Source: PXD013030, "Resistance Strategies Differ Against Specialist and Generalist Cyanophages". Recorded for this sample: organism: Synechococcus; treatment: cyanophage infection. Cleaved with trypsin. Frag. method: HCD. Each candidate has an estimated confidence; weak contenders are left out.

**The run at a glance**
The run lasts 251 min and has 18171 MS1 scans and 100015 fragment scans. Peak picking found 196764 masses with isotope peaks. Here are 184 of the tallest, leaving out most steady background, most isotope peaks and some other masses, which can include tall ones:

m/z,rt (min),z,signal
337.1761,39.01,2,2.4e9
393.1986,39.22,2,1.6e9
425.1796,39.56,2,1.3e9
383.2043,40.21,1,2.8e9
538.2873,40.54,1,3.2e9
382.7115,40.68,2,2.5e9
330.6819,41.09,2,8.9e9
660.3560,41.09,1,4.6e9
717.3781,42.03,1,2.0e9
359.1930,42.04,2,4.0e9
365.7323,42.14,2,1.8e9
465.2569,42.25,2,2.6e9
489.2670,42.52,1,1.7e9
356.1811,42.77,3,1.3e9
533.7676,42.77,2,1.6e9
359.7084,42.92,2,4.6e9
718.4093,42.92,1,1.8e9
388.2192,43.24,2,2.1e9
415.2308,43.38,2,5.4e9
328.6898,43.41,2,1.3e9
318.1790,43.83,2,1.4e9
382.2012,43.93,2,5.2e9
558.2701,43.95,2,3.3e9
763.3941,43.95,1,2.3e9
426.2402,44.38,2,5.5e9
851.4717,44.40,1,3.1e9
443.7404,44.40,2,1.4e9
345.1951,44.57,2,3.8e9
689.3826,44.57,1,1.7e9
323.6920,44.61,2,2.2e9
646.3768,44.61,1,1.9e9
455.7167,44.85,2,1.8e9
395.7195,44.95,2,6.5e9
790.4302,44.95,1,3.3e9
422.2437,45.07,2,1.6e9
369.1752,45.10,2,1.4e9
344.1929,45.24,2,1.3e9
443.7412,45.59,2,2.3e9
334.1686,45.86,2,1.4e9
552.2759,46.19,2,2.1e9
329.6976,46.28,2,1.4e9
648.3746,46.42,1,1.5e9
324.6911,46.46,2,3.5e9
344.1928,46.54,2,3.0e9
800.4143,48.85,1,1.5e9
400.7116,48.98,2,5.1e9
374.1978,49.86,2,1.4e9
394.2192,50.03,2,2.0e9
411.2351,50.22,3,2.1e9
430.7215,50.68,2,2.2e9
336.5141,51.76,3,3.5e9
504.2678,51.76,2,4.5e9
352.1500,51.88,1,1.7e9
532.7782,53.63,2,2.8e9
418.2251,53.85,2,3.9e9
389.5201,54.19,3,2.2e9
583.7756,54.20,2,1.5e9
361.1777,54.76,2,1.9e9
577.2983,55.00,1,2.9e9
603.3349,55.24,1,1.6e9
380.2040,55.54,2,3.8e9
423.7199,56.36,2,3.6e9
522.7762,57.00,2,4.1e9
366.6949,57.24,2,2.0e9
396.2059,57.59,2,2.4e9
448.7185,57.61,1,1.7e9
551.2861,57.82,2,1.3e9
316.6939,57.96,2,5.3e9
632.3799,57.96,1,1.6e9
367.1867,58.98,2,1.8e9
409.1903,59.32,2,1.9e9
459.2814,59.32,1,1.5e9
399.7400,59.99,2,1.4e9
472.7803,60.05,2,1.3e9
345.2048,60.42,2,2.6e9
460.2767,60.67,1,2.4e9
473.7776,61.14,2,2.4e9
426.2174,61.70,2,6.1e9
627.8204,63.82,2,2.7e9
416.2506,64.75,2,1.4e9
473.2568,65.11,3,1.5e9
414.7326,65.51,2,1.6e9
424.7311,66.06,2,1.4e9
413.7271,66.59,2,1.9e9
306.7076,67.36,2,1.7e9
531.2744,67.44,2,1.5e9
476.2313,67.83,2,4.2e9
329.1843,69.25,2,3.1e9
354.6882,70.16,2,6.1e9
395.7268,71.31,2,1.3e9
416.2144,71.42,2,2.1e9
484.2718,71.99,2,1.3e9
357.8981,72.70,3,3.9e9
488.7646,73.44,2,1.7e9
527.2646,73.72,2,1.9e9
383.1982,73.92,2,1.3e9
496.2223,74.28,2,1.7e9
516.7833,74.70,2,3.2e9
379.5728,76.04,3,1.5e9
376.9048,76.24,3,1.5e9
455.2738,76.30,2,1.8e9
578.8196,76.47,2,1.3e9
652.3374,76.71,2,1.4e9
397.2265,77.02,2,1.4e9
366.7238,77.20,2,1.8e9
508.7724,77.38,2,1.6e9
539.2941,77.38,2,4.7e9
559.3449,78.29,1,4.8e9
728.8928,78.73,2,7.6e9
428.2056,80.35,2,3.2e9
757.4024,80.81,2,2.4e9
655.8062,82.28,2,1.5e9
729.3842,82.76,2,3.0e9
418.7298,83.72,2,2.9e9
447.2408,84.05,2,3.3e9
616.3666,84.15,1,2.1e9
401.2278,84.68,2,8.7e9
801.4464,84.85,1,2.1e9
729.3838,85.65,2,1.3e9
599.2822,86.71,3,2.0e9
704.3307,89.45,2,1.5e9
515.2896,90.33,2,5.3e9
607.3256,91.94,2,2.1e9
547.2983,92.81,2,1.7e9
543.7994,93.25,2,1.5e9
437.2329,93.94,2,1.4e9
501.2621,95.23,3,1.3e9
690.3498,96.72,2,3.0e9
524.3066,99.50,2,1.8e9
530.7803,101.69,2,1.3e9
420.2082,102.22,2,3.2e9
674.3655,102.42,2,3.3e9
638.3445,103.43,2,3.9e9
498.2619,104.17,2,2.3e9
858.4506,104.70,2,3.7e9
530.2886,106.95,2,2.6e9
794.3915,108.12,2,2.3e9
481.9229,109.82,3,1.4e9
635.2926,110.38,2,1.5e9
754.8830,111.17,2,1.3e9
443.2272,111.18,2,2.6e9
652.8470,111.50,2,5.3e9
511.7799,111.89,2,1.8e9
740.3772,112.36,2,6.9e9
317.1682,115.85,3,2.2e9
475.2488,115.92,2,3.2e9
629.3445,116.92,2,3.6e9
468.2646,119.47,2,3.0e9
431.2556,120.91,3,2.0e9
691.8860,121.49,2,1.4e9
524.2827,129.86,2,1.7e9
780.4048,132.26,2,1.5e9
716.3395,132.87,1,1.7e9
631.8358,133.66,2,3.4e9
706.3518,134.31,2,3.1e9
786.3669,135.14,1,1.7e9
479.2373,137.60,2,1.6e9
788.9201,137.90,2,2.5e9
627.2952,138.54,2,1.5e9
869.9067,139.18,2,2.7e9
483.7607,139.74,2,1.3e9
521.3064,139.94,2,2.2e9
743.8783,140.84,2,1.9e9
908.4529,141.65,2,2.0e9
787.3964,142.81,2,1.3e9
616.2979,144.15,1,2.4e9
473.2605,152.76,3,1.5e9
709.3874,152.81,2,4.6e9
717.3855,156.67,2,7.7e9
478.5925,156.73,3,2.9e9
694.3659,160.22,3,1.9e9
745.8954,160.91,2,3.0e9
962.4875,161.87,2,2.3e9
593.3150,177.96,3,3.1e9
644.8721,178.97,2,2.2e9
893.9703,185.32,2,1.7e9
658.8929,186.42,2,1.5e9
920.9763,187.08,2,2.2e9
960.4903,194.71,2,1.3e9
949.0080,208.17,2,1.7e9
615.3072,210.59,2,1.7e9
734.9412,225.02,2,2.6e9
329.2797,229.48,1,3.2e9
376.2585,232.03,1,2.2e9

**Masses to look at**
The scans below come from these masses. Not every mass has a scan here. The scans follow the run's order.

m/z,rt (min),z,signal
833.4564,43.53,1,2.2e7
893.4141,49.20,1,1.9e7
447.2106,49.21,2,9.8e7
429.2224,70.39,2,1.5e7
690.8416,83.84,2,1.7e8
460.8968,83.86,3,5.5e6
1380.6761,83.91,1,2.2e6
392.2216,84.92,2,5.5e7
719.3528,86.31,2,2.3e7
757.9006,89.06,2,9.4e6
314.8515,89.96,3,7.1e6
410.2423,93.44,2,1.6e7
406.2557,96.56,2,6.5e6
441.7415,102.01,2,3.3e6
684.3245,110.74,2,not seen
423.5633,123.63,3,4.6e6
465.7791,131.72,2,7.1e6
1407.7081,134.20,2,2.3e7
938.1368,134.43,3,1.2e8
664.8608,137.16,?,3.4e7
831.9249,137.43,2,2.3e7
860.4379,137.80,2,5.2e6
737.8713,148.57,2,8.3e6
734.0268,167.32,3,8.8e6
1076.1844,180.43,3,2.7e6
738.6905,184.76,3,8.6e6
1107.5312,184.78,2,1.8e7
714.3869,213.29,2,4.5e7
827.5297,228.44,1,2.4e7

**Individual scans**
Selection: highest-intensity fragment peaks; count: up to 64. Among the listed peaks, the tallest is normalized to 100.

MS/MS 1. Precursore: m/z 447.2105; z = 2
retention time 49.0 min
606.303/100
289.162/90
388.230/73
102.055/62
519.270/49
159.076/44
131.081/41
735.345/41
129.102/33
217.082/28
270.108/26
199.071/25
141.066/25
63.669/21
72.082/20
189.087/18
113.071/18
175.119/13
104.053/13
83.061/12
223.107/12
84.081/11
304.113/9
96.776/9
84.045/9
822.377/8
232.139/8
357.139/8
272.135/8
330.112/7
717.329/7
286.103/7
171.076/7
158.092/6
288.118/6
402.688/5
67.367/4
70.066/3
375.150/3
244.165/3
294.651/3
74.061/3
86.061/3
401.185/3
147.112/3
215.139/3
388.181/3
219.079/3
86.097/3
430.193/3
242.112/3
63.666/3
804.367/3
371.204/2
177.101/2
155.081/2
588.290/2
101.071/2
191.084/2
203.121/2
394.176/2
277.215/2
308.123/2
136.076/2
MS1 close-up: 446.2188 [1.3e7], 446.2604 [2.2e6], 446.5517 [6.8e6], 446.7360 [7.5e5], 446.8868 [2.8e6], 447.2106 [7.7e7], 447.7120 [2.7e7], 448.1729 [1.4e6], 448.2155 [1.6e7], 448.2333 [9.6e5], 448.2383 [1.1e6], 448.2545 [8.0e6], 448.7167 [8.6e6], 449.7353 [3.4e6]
Rank 1: ASESMVGGR
Probability correct: 99%
Assignments:
72.082 Imm-V
84.045 Imm-E-H2O
102.055 Imm-E
104.053 Imm-M
131.081 a2
141.066 b2-H2O
158.092 y1-NH3
159.076 b2
175.119 y1
189.087 internal SE-CO
191.084 internal SM-CO
199.071 internal SE-H2O
217.082 internal SE
219.079 internal SM
232.139 y2
270.108 b3-H2O
272.135 y3-NH3
286.103 internal SES-H2O
288.118 b3
289.162 y3
294.651 y6-H2O++
304.113 internal SES
357.139 b4-H2O
371.204 y4-NH3
375.150 b4
388.230 y4
402.688 y8-H2O++
519.270 y5
588.290 y6-H2O
606.303 y6
717.329 y7-H2O
735.345 y7
804.367 y8-H2O
822.377 y8

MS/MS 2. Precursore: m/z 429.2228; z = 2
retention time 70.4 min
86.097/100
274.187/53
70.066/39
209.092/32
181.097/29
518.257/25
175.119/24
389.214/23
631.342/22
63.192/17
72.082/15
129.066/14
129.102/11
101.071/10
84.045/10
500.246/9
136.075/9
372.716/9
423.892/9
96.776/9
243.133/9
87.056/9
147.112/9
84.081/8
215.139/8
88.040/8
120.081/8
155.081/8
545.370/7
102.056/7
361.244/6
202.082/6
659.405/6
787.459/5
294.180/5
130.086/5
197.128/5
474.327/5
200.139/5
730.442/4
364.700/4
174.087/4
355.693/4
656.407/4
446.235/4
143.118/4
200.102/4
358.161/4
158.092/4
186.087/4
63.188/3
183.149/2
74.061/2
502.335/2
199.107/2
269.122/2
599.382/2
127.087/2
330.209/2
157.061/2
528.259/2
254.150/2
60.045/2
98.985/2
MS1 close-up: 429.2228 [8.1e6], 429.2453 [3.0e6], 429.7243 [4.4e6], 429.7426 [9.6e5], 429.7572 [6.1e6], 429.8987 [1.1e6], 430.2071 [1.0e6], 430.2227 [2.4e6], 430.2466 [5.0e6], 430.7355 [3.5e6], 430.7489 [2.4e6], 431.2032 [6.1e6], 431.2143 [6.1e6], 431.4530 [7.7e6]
Rank 1: EPLEDVR
Probability correct: 98%
Assignments:
70.066 Imm-P
72.082 Imm-V
84.045 Imm-E-H2O
86.097 Imm-L/I
88.040 Imm-D
102.056 a1
158.092 y1-NH3
175.119 y1
199.107 a2
209.092 b2-H2O
215.139 internal LE-CO
243.133 internal LE
274.187 y2
355.693 y6-H2O++
358.161 internal LED
364.700 y6++
389.214 y3
500.246 y4-H2O
518.257 y4
631.342 y5

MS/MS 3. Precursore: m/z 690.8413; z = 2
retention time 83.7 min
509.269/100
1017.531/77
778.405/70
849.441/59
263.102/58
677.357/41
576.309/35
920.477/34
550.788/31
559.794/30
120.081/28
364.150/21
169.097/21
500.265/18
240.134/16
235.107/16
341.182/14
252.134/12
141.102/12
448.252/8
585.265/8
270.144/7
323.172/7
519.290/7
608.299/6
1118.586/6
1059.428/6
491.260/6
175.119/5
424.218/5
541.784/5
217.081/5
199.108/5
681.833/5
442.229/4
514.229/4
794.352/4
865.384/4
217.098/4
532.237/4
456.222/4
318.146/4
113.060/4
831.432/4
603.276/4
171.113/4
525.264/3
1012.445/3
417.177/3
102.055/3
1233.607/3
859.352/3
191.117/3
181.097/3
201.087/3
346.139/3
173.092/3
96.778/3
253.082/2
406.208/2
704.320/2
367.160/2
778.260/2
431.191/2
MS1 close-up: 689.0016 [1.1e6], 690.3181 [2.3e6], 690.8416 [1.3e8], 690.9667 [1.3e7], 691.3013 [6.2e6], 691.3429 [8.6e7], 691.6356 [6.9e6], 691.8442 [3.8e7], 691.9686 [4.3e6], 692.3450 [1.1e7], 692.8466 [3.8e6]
Rank 1: FDTPAATTGATTAR
Probability correct: 99%
Assignments:
120.081 Imm-F
141.102 internal PA-CO
169.097 internal PA
171.113 internal TP-CO
173.092 internal AT
175.119 y1
181.097 internal TP-H2O
199.108 internal TP
217.081 internal DT
235.107 a2
240.134 internal PAA
252.134 internal TPA-H2O
263.102 b2
270.144 internal TPA
341.182 internal TPAA
346.139 b3-H2O
364.150 b3
442.229 internal PAATT
448.252 y4
500.265 y11-H2O++
509.269 y11++
514.229 b5-H2O
519.290 y5
532.237 b5
550.788 y12-H2O++
559.794 y12++
576.309 y6
585.265 b6-H2O
603.276 b6
608.299 y13-H2O++
677.357 y7
681.833 precursor-H2O++
704.320 b7
778.405 y8
831.432 y9-H2O
849.441 y9
920.477 y10
1017.531 y11
1118.586 y12
1233.607 y13
Another precursor seems to contribute: QDRDSGAEAEFAEQSSESK/3 at m/z 690.97, with y7 794.352, b8 859.352, y8 865.384, b10 1059.428

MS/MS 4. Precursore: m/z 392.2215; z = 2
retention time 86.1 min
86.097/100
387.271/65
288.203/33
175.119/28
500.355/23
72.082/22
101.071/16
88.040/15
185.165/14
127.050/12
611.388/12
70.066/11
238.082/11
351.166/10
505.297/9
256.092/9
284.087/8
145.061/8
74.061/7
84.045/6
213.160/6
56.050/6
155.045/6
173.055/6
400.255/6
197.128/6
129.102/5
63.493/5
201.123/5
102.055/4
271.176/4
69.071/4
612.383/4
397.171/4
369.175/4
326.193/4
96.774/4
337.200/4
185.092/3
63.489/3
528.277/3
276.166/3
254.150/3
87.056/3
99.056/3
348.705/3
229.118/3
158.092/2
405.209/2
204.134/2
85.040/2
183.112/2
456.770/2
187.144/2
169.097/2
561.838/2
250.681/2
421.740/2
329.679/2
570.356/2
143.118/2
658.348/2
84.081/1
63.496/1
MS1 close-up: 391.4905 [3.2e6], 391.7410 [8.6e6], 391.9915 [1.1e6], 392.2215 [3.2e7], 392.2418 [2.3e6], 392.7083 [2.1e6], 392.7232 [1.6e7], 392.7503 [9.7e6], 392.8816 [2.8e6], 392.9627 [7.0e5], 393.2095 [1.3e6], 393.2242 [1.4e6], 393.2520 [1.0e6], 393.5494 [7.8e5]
Rank 1: none found

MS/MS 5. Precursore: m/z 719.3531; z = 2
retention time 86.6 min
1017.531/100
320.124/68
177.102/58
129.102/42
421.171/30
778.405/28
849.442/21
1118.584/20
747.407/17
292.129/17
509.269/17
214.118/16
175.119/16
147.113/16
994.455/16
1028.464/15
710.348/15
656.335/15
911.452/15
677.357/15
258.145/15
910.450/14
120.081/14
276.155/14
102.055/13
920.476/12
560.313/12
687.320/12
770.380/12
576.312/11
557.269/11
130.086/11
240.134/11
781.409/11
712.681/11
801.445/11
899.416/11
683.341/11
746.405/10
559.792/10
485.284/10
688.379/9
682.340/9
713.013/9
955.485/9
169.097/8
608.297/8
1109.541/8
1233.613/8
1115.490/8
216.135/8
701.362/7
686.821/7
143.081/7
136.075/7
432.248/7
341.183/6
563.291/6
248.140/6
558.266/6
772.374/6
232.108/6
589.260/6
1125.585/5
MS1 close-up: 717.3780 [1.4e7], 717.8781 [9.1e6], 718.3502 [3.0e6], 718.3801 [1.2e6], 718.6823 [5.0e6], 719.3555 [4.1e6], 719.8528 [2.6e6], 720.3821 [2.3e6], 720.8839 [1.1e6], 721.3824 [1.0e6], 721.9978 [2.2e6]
Against scan 3, this peptide measures about 57.02 Da heavier. Recurring here: scan 3's y8, y9, y10, y11, y11++, y12, y12++ and y13. Moved by the same mass: that scan's b2 to 320.124, b3 to 421.171, b5 to 589.260.
Rank 1: [Carbamidomethyl]-FDTPAATTGATTAR
Probability correct: 85%
Assignments:
120.081 Imm-F
143.081 internal AA
169.097 internal PA
175.119 y1
177.102 a1
240.134 internal PAA
292.129 a2
320.124 b2
341.183 internal TPAA
421.171 b3
509.269 y11++
559.792 y12++
576.312 y6
589.260 b5
608.297 y13-H2O++
677.357 y7
710.348 precursor-H2O++
778.405 y8
849.442 y9
920.476 y10
1017.531 y11
1118.584 y12
1233.613 y13

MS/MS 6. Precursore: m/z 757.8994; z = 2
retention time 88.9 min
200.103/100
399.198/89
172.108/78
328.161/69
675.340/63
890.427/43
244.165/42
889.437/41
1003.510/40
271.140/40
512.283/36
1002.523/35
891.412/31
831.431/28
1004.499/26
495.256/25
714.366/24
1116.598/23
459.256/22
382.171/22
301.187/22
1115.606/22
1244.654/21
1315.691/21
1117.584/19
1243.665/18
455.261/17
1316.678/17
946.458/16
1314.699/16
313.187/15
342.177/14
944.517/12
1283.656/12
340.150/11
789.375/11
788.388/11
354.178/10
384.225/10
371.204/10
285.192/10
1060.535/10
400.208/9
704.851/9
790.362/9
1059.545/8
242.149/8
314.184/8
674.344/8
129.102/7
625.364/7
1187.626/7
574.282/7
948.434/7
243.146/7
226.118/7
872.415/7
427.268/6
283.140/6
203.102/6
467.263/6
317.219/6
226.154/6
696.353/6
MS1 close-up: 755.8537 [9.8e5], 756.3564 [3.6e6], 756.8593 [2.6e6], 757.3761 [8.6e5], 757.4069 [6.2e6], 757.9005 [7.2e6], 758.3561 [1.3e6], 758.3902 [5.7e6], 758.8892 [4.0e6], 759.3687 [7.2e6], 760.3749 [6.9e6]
Rank 1: AAGQALTTPP[Oxidation]LESSR
Probability correct: 20%
Not ruled out: AAGQALTTP[Oxidation]PLESSR, 20%
Same sequence; the site is what is uncertain.
Assignments (first sequence):
172.108 a3
200.103 b3
313.187 internal QAL
328.161 b4
371.204 a5
382.171 b5-NH3
399.198 b5
495.256 b6-NH3
512.283 b6
574.282 y5-NH3
1003.510 y9
1116.598 y10
1187.626 y11
1315.691 y12

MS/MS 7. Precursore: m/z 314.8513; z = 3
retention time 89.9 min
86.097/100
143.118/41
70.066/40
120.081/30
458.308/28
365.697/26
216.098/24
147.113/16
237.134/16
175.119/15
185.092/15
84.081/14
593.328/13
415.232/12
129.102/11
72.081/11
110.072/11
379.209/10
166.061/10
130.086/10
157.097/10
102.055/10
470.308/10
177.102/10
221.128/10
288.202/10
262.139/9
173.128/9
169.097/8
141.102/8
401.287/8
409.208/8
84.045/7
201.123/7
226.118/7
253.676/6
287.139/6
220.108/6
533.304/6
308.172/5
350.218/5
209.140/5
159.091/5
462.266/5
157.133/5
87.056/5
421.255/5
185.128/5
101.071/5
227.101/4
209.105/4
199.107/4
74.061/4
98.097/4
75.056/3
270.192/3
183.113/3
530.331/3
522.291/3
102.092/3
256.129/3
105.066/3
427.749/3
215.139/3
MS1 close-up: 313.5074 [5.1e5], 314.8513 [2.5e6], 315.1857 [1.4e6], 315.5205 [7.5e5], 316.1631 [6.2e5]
Rank 1: LVHALFDK
Probability correct: 99%
Assignments:
72.081 Imm-V
74.061 y1++
84.081 Imm-K-NH3
86.097 Imm-L/I
110.072 Imm-H
120.081 Imm-F
129.102 y1-H2O
130.086 y1-NH3
147.113 y1
262.139 y2
308.172 internal VHA
350.218 b3
365.697 y6++
409.208 y3
415.232 y7++
421.255 b4
522.291 y4
593.328 y5

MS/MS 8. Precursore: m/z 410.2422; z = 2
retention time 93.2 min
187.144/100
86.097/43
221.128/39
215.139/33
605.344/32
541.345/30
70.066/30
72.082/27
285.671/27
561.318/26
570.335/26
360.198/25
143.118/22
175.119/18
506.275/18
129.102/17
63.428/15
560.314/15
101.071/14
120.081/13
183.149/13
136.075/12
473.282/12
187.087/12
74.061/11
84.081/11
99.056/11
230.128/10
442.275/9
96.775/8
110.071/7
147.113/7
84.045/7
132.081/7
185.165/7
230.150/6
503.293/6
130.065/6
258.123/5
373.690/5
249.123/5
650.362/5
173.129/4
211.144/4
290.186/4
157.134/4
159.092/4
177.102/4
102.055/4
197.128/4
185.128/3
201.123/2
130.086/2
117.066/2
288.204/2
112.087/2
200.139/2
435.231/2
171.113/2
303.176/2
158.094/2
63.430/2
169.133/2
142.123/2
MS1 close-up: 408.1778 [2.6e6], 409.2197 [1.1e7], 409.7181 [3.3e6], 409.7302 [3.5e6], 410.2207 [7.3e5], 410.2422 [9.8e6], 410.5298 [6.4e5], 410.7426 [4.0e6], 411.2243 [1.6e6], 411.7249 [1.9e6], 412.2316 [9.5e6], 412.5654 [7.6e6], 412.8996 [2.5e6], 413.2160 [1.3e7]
Rank 1: TLVAM[Oxidation]LR
Probability correct: 98%
Assignments:
72.082 Imm-V
74.061 a1
86.097 Imm-L/I
112.087 Imm-R-NH3
158.094 y1-NH3
175.119 y1
187.144 a2
197.128 b2-H2O
215.139 b2
288.204 y2
303.176 y5++
442.275 y4-CH4SO
506.275 y4
541.345 y5-CH4SO
605.344 y5

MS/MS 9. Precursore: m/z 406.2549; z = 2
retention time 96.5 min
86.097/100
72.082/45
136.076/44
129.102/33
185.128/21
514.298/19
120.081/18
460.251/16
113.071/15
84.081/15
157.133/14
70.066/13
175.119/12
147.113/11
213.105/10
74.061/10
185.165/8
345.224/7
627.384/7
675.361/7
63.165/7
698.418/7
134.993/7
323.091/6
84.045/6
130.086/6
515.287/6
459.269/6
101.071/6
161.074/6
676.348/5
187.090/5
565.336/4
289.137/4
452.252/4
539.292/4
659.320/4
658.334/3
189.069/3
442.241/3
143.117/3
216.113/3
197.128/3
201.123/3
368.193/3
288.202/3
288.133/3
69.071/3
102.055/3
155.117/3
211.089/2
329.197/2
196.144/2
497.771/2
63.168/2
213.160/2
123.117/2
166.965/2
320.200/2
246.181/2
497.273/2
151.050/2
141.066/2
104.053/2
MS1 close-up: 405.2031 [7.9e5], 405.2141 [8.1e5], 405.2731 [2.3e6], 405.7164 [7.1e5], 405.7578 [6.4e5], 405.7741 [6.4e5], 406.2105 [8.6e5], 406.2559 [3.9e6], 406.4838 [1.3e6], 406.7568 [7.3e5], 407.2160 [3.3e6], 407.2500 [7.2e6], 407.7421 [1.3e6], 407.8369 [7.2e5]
Rank 1: IALEPLR
Probability correct: 75%
Assignments:
70.066 Imm-P
84.045 Imm-E-H2O
86.097 Imm-L/I
102.055 Imm-E
157.133 a2
175.119 y1
185.128 b2
288.202 y2
497.273 y4-NH3
514.298 y4
627.384 y5
698.418 y6

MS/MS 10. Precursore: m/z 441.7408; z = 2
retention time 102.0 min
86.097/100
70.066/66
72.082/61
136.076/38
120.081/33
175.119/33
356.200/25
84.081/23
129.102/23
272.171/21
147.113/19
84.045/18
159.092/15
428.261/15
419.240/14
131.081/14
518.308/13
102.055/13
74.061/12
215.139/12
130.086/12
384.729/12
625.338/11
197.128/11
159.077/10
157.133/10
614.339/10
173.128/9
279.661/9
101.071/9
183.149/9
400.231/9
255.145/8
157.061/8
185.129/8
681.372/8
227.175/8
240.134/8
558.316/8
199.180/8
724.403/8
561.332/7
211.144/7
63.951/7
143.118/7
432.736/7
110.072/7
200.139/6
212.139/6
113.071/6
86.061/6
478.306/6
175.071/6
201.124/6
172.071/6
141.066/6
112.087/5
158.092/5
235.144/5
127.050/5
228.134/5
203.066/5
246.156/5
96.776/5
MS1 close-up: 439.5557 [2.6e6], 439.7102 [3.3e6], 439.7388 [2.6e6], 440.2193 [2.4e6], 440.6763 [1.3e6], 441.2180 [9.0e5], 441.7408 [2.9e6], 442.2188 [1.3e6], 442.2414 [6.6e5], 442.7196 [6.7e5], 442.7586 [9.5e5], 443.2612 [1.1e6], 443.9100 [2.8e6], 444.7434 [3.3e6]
Rank 1: GTVM[Oxidation]AFLK
Probability correct: 98%
Assignments:
72.082 Imm-V
74.061 Imm-T
84.081 Imm-K-NH3
86.097 Imm-L/I
120.081 Imm-F
129.102 y1-H2O
130.086 y1-NH3
131.081 a2
141.066 b2-H2O
147.113 y1
159.077 b2
240.134 b3-H2O
432.736 precursor-H2O++
478.306 y4
625.338 y5
724.403 y6

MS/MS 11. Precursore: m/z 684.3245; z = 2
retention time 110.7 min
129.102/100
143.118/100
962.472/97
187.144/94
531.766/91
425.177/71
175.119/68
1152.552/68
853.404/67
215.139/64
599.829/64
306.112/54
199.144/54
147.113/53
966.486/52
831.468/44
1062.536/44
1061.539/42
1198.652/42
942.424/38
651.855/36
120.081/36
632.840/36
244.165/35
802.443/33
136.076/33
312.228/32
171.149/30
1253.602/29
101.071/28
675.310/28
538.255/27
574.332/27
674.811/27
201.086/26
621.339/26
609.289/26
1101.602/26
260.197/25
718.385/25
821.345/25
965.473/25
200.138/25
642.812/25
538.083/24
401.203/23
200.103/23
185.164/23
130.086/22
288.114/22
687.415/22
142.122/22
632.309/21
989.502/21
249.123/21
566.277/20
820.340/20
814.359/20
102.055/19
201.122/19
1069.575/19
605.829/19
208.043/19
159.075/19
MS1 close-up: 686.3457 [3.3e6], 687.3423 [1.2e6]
Rank 1: TGM[Oxidation]VC[Carbamidomethyl]DLSALQR at M+1
Probability correct: 99%
Assignments:
101.071 Imm-Q
159.075 b2
175.119 y1
306.112 b3
574.332 y5
675.310 precursor-NH3++
687.415 y6
802.443 y7
962.472 y8
1061.539 y9
1062.536 y9 13C

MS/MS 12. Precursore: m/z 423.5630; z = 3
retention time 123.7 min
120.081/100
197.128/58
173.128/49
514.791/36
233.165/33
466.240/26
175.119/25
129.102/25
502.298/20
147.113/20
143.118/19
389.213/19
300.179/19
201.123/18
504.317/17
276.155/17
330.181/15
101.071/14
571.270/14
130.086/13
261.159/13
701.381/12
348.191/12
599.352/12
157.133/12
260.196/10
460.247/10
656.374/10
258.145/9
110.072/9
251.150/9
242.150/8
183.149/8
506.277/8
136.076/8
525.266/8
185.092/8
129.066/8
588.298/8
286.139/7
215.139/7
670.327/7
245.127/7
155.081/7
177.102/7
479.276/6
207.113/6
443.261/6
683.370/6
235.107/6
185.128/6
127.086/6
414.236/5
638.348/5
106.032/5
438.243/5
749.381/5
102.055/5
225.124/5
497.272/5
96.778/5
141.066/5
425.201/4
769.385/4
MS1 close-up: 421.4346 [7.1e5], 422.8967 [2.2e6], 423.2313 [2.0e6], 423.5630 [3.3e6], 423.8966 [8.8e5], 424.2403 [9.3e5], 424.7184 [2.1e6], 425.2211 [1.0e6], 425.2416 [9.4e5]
Rank 1: HLSGAFGPLVDR
Probability correct: 99%
Assignments:
110.072 Imm-H
120.081 Imm-F
175.119 y1
251.150 b2
258.145 internal LSG
300.179 y5++
389.213 y3
438.243 a5
466.240 b5
502.298 y4
599.352 y5
656.374 y6
670.327 b7

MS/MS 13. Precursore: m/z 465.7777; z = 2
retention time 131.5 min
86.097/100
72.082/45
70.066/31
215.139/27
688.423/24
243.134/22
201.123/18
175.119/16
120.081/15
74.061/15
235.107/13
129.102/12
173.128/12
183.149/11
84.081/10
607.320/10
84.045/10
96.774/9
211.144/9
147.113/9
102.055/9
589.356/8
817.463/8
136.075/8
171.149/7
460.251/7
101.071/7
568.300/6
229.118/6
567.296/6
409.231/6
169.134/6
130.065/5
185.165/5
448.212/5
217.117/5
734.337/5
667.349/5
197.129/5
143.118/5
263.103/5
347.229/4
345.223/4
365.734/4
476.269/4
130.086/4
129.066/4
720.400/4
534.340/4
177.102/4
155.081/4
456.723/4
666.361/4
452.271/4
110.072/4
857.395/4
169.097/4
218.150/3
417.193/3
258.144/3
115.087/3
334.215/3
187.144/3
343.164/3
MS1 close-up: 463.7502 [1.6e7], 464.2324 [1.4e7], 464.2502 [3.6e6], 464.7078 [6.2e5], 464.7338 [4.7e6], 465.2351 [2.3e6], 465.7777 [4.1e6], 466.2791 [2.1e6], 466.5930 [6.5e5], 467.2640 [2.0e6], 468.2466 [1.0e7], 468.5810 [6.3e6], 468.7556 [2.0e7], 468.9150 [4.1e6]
Rank 1: LEVLESLK
Probability correct: 99%
Assignments:
72.082 Imm-V
84.045 Imm-E-H2O
84.081 Imm-K-NH3
86.097 Imm-L/I
102.055 Imm-E
129.102 y1-H2O
130.086 y1-NH3
147.113 y1
173.128 internal SL-CO
201.123 internal SL
215.139 a2
229.118 internal EV
243.134 b2
347.229 y3
409.231 y7++
476.269 y4
589.356 y5
688.423 y6
817.463 y7

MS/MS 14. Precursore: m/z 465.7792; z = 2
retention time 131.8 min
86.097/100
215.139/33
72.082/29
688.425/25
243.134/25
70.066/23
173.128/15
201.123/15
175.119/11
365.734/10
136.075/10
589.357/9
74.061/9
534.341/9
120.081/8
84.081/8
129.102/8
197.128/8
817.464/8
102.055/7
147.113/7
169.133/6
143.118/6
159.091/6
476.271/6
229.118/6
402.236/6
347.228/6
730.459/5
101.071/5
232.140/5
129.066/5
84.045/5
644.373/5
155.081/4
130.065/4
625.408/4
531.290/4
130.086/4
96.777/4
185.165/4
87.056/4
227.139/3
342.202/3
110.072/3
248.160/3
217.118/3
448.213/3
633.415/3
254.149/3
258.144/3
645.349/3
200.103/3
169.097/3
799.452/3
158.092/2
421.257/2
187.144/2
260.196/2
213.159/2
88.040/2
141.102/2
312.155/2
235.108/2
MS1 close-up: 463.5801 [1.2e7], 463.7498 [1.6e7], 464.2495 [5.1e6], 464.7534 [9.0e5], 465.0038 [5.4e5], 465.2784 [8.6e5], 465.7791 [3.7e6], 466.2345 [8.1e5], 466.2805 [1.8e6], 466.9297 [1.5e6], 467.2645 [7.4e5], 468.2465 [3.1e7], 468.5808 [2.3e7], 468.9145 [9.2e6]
Same precursor as scan 13 and at about the same time. The peaks in common include scan 13's b2, y1, y3, y4, y5, y6 and y7.
Rank 1: LEVLESLK
Probability correct: 99%
Assignments:
72.082 Imm-V
84.045 Imm-E-H2O
84.081 Imm-K-NH3
86.097 Imm-L/I
102.055 Imm-E
129.102 y1-H2O
130.086 y1-NH3
147.113 y1
173.128 internal SL-CO
185.165 internal VL-CO
201.123 internal SL
213.159 internal VL
215.139 a2
229.118 internal EV
243.134 b2
260.196 y2
342.202 b3
347.228 y3
476.271 y4
589.357 y5
688.425 y6
799.452 y7-H2O
817.464 y7

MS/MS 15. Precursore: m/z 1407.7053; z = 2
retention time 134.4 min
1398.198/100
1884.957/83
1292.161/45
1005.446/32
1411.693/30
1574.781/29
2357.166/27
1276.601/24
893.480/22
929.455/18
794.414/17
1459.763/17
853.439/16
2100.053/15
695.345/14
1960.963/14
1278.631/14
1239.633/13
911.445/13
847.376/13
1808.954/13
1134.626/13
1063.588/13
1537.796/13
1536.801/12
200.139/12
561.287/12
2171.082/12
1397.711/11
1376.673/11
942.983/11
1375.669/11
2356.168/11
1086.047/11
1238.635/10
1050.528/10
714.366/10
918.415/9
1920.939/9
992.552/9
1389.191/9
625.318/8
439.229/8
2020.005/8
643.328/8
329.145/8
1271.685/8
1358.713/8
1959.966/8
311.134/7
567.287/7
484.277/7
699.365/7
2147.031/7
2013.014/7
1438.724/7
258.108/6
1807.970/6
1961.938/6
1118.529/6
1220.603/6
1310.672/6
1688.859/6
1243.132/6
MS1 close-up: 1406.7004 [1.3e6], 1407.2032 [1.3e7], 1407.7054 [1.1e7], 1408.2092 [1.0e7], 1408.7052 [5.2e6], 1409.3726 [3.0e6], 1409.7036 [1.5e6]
Rank 1: EQAKPIADSN[Deamidated]AIAQVGTISAGNDEEVGK at M+1
Probability correct: 65%
Not ruled out: EQAKPIADSNAIAQVGTISAGNDEEVGK at M+2, 20%
Deamidation and a 13C precursor both add about 1 Da.
Assignments (first sequence):
200.139 internal AK
258.108 b2
311.134 b3-H2O
329.145 b3
439.229 b4-H2O
561.287 y5
847.376 y8
853.439 b8
918.415 y9
1005.446 y10
1118.529 y11
1239.633 b12
1243.132 y25++
1276.601 y13
1278.631 y26++
1310.672 b13
1375.669 y14
1376.673 y14 13C
1398.198 precursor-H2O++
1438.724 b14
1537.796 b15
1574.781 y16
1808.954 b18
1960.963 y20
2147.031 y22
2357.166 y24
Another precursor seems to contribute: TEPTTLASQPNVDTSHAAVVVQQTYR/2 at m/z 1407.21, with y4 567.287, b6 643.328, y5 695.345, b7 714.366, y6 794.414, y7 893.480, b9 929.455, y8 992.552, y9 1063.588, y10 1134.626, y11 1271.685, y12 1358.713, y13 1459.763, y17 1884.957, b19 1920.939, y18 2013.014, b20 2020.005, y19 2100.053, y20 2171.082

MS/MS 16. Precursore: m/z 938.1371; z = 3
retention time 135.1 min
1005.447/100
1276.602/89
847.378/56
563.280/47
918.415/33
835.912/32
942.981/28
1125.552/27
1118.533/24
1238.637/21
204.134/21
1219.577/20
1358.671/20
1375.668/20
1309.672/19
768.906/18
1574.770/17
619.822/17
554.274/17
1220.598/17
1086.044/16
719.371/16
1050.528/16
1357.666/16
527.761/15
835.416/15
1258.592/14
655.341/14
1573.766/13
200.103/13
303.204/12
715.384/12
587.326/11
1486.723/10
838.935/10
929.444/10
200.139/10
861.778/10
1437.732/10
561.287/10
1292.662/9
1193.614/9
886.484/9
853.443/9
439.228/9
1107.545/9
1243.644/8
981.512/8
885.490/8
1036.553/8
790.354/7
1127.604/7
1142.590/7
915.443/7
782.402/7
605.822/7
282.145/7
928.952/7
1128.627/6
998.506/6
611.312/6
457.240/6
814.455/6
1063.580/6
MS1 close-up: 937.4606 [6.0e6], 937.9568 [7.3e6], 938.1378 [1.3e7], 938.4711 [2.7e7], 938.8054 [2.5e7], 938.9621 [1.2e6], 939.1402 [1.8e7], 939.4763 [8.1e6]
Rank 1: EQAKPIADSNAIAQVGTISAGNDEEVGK
Probability correct: 98%
Assignments:
200.103 internal QA
200.139 internal AK
204.134 y2
303.204 y3
439.228 b4-H2O
457.240 b4
527.761 b10++
554.274 b11-H2O++
561.287 y5
563.280 b11++
611.312 b12-NH3++
619.822 b12++
655.341 b13++
719.371 b14++
768.906 b15++
790.354 y7
835.912 y17-NH3++
838.935 b17-H2O++
847.378 y8
853.443 b8
918.415 y9
1005.447 y10
1107.545 b11-H2O
1118.533 y11
1125.552 b11
1219.577 y12
1238.637 b12
1258.592 y13-H2O
1276.602 y13
1309.672 b13
1357.666 y14-H2O
1358.671 y14-H2O 13C
1375.668 y14
1437.732 b14
1574.770 y16

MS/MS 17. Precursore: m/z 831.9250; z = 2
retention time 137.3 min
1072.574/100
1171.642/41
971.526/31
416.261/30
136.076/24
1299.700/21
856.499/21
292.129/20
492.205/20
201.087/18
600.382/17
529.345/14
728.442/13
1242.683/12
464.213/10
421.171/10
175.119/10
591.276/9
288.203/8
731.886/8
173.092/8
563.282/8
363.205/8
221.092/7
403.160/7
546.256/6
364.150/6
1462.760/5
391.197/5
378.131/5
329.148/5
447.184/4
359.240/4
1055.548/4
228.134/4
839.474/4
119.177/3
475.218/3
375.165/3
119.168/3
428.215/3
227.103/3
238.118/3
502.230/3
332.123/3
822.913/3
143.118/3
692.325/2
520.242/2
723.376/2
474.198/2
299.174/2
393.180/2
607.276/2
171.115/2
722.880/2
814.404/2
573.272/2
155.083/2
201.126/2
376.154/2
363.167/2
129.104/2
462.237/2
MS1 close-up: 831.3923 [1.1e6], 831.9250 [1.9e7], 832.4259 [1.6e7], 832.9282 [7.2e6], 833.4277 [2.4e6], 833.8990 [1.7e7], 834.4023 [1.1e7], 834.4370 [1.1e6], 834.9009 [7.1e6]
Rank 1: AEYGAVTDQQALGALR
Probability correct: 99%
Assignments:
136.076 Imm-Y
173.092 a2
175.119 y1
201.087 b2
221.092 internal YG
228.134 internal GAV
288.203 y2
292.129 internal YGA
359.240 y3
364.150 b3
391.197 internal YGAV
403.160 b4-H2O
416.261 y4
421.171 b4
464.213 a5
474.198 b5-H2O
492.205 b5
529.345 y5
563.282 a6
573.272 b6-H2O
591.276 b6
600.382 y6
692.325 b7
722.880 y14-H2O++
723.376 y14-NH3++
728.442 y7
731.886 y14++
822.913 precursor-H2O++
839.474 y8-NH3
856.499 y8
971.526 y9
1055.548 y10-NH3
1072.574 y10
1171.642 y11
1242.683 y12
1299.700 y13
1462.760 y14

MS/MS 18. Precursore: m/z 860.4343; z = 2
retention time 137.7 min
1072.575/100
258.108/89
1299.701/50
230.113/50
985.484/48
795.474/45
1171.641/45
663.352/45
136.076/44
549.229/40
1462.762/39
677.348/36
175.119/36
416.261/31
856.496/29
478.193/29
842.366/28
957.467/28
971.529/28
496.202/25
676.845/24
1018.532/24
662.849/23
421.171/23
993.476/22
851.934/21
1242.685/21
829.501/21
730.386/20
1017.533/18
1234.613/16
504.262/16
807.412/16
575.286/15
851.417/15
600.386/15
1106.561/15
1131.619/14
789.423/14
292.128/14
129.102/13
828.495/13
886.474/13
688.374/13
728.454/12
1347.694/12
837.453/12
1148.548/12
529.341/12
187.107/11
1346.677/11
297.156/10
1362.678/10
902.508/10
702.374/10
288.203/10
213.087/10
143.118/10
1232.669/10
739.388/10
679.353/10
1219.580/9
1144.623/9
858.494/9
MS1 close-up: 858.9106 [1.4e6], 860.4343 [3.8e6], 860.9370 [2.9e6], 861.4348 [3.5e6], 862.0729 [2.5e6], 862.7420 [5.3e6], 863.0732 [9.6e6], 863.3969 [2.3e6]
Relative to scan 17, this peptide measures about 57.02 Da heavier. The peaks in common include that scan's y6, y8, y9, y10, y11, y12, y13 and y14. Shifted by that mass: scan 17's b2 to 258.108, b3 to 421.171, b4 to 478.193, b5 to 549.229.
Rank 1: [Carbamidomethyl]-AEYGAVTDQQALGALR
Probability correct: 70%
Assignments:
136.076 Imm-Y
175.119 y1
230.113 a2
258.108 b2
288.203 y2
292.128 internal YGA
416.261 y4
421.171 b3
478.193 b4
529.341 y5
549.229 b5
600.386 y6
856.496 y8
971.529 y9
1072.575 y10
1171.641 y11
1242.685 y12
1299.701 y13
1462.762 y14

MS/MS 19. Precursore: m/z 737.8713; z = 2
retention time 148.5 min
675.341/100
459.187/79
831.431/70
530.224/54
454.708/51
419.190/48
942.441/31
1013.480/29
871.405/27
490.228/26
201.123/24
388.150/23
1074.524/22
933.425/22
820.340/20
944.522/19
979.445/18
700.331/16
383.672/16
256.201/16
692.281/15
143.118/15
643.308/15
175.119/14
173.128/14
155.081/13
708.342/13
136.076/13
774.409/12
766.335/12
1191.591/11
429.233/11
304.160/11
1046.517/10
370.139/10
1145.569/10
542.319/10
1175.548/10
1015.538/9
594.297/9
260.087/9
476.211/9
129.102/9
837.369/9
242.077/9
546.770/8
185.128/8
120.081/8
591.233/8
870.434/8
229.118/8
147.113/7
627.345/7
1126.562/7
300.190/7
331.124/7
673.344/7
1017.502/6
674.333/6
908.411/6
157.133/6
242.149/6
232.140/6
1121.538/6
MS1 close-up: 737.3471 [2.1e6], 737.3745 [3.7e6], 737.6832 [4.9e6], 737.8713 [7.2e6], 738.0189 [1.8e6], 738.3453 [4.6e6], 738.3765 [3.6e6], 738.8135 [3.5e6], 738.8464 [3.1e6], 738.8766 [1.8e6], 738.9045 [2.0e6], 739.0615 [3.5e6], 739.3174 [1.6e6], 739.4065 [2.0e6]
Rank 1: SLVELIQTN[Deamidated]GDER
Probability correct: 98%
Assignments:
173.128 a2
175.119 y1
201.123 b2
300.190 b3
304.160 y2
419.190 y3
429.233 b4
459.187 y4-NH3
476.211 y4
542.319 b5
591.233 y5
692.281 y6
820.340 y7
933.425 y8
1046.517 y9
1175.548 y10

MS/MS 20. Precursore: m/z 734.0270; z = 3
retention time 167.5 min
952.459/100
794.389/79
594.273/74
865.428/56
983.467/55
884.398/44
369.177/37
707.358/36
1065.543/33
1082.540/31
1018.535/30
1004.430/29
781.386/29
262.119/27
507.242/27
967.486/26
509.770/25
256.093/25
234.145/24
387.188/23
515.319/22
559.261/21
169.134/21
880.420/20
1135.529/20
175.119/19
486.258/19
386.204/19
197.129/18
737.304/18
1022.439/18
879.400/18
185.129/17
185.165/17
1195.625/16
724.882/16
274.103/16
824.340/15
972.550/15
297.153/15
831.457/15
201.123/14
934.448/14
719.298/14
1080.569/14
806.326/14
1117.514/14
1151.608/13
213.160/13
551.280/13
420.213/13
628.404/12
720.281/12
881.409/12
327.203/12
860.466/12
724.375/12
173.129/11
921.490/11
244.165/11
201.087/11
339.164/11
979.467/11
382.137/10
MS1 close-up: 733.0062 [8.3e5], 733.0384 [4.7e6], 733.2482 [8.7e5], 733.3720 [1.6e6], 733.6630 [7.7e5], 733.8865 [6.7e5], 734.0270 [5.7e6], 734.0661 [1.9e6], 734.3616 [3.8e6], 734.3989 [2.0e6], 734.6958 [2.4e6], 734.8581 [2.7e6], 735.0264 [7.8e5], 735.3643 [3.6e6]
Rank 1: FNSSDSVSPTLLSASLSSADSK
Probability correct: 99%
Assignments:
173.129 internal LS-CO
201.123 internal LS
234.145 y2
256.093 internal SAD-H2O
262.119 b2
274.103 internal SAD
420.213 y4
507.242 y5
594.273 y6
707.358 y7
719.298 b7-H2O
720.281 b7-NH3
737.304 b7
794.389 y8
806.326 b8-H2O
824.340 b8
865.428 y9
934.448 y10-H2O
952.459 y10
1004.430 b10-H2O
1022.439 b10
1065.543 y11
1117.514 b11-H2O
1135.529 b11

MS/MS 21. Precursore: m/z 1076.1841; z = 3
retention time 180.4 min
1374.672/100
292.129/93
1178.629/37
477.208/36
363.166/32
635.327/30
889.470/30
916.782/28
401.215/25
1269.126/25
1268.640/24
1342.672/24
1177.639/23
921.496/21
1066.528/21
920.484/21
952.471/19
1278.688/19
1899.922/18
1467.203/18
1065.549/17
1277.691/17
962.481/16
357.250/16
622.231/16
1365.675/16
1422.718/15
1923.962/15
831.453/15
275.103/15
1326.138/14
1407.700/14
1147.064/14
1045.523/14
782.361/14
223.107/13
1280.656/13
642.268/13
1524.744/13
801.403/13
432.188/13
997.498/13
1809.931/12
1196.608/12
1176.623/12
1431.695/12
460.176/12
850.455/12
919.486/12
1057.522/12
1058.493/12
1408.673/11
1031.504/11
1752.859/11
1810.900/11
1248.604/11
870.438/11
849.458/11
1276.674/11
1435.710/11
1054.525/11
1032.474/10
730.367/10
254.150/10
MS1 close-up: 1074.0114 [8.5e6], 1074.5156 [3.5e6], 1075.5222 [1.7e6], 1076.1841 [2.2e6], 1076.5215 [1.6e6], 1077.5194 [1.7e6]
Rank 1: YQANPN[Deamidated]GSVADIAGITNDSGNVLGLM[Oxidation]PHPER at M+2
Probability correct: 90%
Assignments:
275.103 b2-NH3
292.129 b2
363.166 b3
401.215 y3
460.176 b4-NH3
477.208 b4
635.327 y5
782.361 y6
831.453 y7-CH4SO
952.471 y8
997.498 y19++
1045.523 y20-NH3++
1065.549 y9
1147.064 y22++
1196.608 y23++
1268.640 y25++
1326.138 y26++
1342.672 y27-CH4SO++
1365.675 y27-H2O++
1374.672 y27++
1422.718 y13
1431.695 y28++
1467.203 y29++
1752.859 y16

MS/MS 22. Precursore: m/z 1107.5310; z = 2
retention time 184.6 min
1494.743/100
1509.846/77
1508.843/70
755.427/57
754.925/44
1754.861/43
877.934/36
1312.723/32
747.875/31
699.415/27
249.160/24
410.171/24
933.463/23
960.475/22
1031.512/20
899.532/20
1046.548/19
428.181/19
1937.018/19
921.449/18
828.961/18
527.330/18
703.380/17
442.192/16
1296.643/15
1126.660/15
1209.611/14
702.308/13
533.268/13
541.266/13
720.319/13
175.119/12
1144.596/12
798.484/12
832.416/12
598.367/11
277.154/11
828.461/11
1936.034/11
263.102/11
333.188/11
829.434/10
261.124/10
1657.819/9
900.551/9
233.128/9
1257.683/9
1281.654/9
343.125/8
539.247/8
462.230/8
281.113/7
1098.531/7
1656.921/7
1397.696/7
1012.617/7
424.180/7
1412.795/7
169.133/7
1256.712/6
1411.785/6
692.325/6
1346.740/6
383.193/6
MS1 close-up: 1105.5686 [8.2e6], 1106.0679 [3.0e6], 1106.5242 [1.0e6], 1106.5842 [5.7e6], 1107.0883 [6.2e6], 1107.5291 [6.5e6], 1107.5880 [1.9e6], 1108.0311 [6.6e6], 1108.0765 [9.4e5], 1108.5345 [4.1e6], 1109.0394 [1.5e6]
Rank 1: VDGTSPYPTSYLTEGLAEASR
Probability correct: 99%
Assignments:
175.119 y1
333.188 y3
442.192 b5-H2O
462.230 y4
533.268 y5
539.247 b6-H2O
692.325 a7
702.308 b7-H2O
703.380 y7
720.319 b7
747.875 y14++
832.416 y8
877.934 y16++
921.449 y17++
933.463 y9
1046.548 y10
1098.531 precursor-H2O++
1209.611 y11
1296.643 y12
1397.696 y13
1494.743 y14
1657.819 y15
1754.861 y16

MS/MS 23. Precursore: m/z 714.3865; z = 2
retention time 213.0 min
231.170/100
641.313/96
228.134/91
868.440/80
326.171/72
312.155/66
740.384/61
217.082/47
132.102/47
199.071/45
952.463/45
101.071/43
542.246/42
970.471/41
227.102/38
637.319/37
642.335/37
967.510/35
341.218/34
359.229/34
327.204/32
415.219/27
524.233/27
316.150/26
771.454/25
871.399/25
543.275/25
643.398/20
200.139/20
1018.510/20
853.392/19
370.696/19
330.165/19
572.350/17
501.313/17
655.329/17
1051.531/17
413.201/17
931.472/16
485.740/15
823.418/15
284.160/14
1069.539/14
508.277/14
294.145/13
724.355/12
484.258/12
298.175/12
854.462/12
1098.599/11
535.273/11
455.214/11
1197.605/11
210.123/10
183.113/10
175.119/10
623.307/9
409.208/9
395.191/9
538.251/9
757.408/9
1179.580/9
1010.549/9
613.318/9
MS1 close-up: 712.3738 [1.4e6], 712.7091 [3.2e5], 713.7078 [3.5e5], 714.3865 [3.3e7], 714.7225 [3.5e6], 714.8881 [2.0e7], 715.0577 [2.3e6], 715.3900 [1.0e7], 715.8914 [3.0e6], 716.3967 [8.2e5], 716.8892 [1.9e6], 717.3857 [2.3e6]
Rank 1: ESIPEVSEVVQVL
Probability correct: 99%
Assignments:
101.071 Imm-Q
132.102 y1
199.071 b2-H2O
217.082 b2
231.170 y2
298.175 internal SIP
312.155 b3-H2O
316.150 internal EVS
326.171 internal PEV
327.204 internal VVQ
330.165 b3
341.218 y3-H2O
359.229 y3
409.208 b4-H2O
413.201 internal PEVS
415.219 internal VSEV
538.251 b5-H2O
542.246 internal PEVSE
637.319 b6-H2O
641.313 internal PEVSEV
655.329 b6
724.355 b7-H2O
853.392 b8-H2O
871.399 b8
952.463 b9-H2O
970.471 b9
1051.531 b10-H2O
1069.539 b10
1098.599 y10
1179.580 b11-H2O
1197.605 b11
Another precursor seems to contribute: LAQEEGLLVGISC[Carbamidomethyl]GAAAAAAIR/3 at m/z 714.38, with y1 175.119, y5 501.313, y6 572.350, b8 854.462, y10 931.472, b10 1010.549, y11 1018.510

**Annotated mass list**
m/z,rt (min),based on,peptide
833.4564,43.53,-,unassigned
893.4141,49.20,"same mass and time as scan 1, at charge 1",ASESMVGGR
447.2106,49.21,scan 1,ASESMVGGR
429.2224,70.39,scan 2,EPLEDVR
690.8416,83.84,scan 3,FDTPAATTGATTAR
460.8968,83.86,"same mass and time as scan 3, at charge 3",FDTPAATTGATTAR
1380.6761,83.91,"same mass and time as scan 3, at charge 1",FDTPAATTGATTAR
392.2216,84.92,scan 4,unassigned
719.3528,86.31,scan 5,[Carbamidomethyl]-FDTPAATTGATTAR
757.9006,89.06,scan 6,AAGQALTTPP[Oxidation]LESSR (only a guess)
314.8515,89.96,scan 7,LVHALFDK
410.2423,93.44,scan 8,TLVAM[Oxidation]LR
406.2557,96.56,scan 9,IALEPLR (uncertain)
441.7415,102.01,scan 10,GTVM[Oxidation]AFLK
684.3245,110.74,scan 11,TGM[Oxidation]VC[Carbamidomethyl]DLSALQR at M+1
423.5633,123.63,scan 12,HLSGAFGPLVDR
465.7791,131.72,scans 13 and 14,LEVLESLK
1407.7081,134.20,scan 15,EQAKPIADSN[Deamidated]AIAQVGTISAGNDEEVGK at M+1 (uncertain)
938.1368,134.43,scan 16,EQAKPIADSNAIAQVGTISAGNDEEVGK
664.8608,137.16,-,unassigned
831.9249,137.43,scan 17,AEYGAVTDQQALGALR
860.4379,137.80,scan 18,[Carbamidomethyl]-AEYGAVTDQQALGALR (uncertain)
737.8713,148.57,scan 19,SLVELIQTN[Deamidated]GDER
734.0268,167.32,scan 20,FNSSDSVSPTLLSASLSSADSK
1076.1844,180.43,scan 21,YQANPN[Deamidated]GSVADIAGITNDSGNVLGLM[Oxidation]PHPER at M+2
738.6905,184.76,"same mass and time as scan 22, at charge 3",VDGTSPYPTSYLTEGLAEASR
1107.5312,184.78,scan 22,VDGTSPYPTSYLTEGLAEASR
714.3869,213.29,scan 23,ESIPEVSEVVQVL
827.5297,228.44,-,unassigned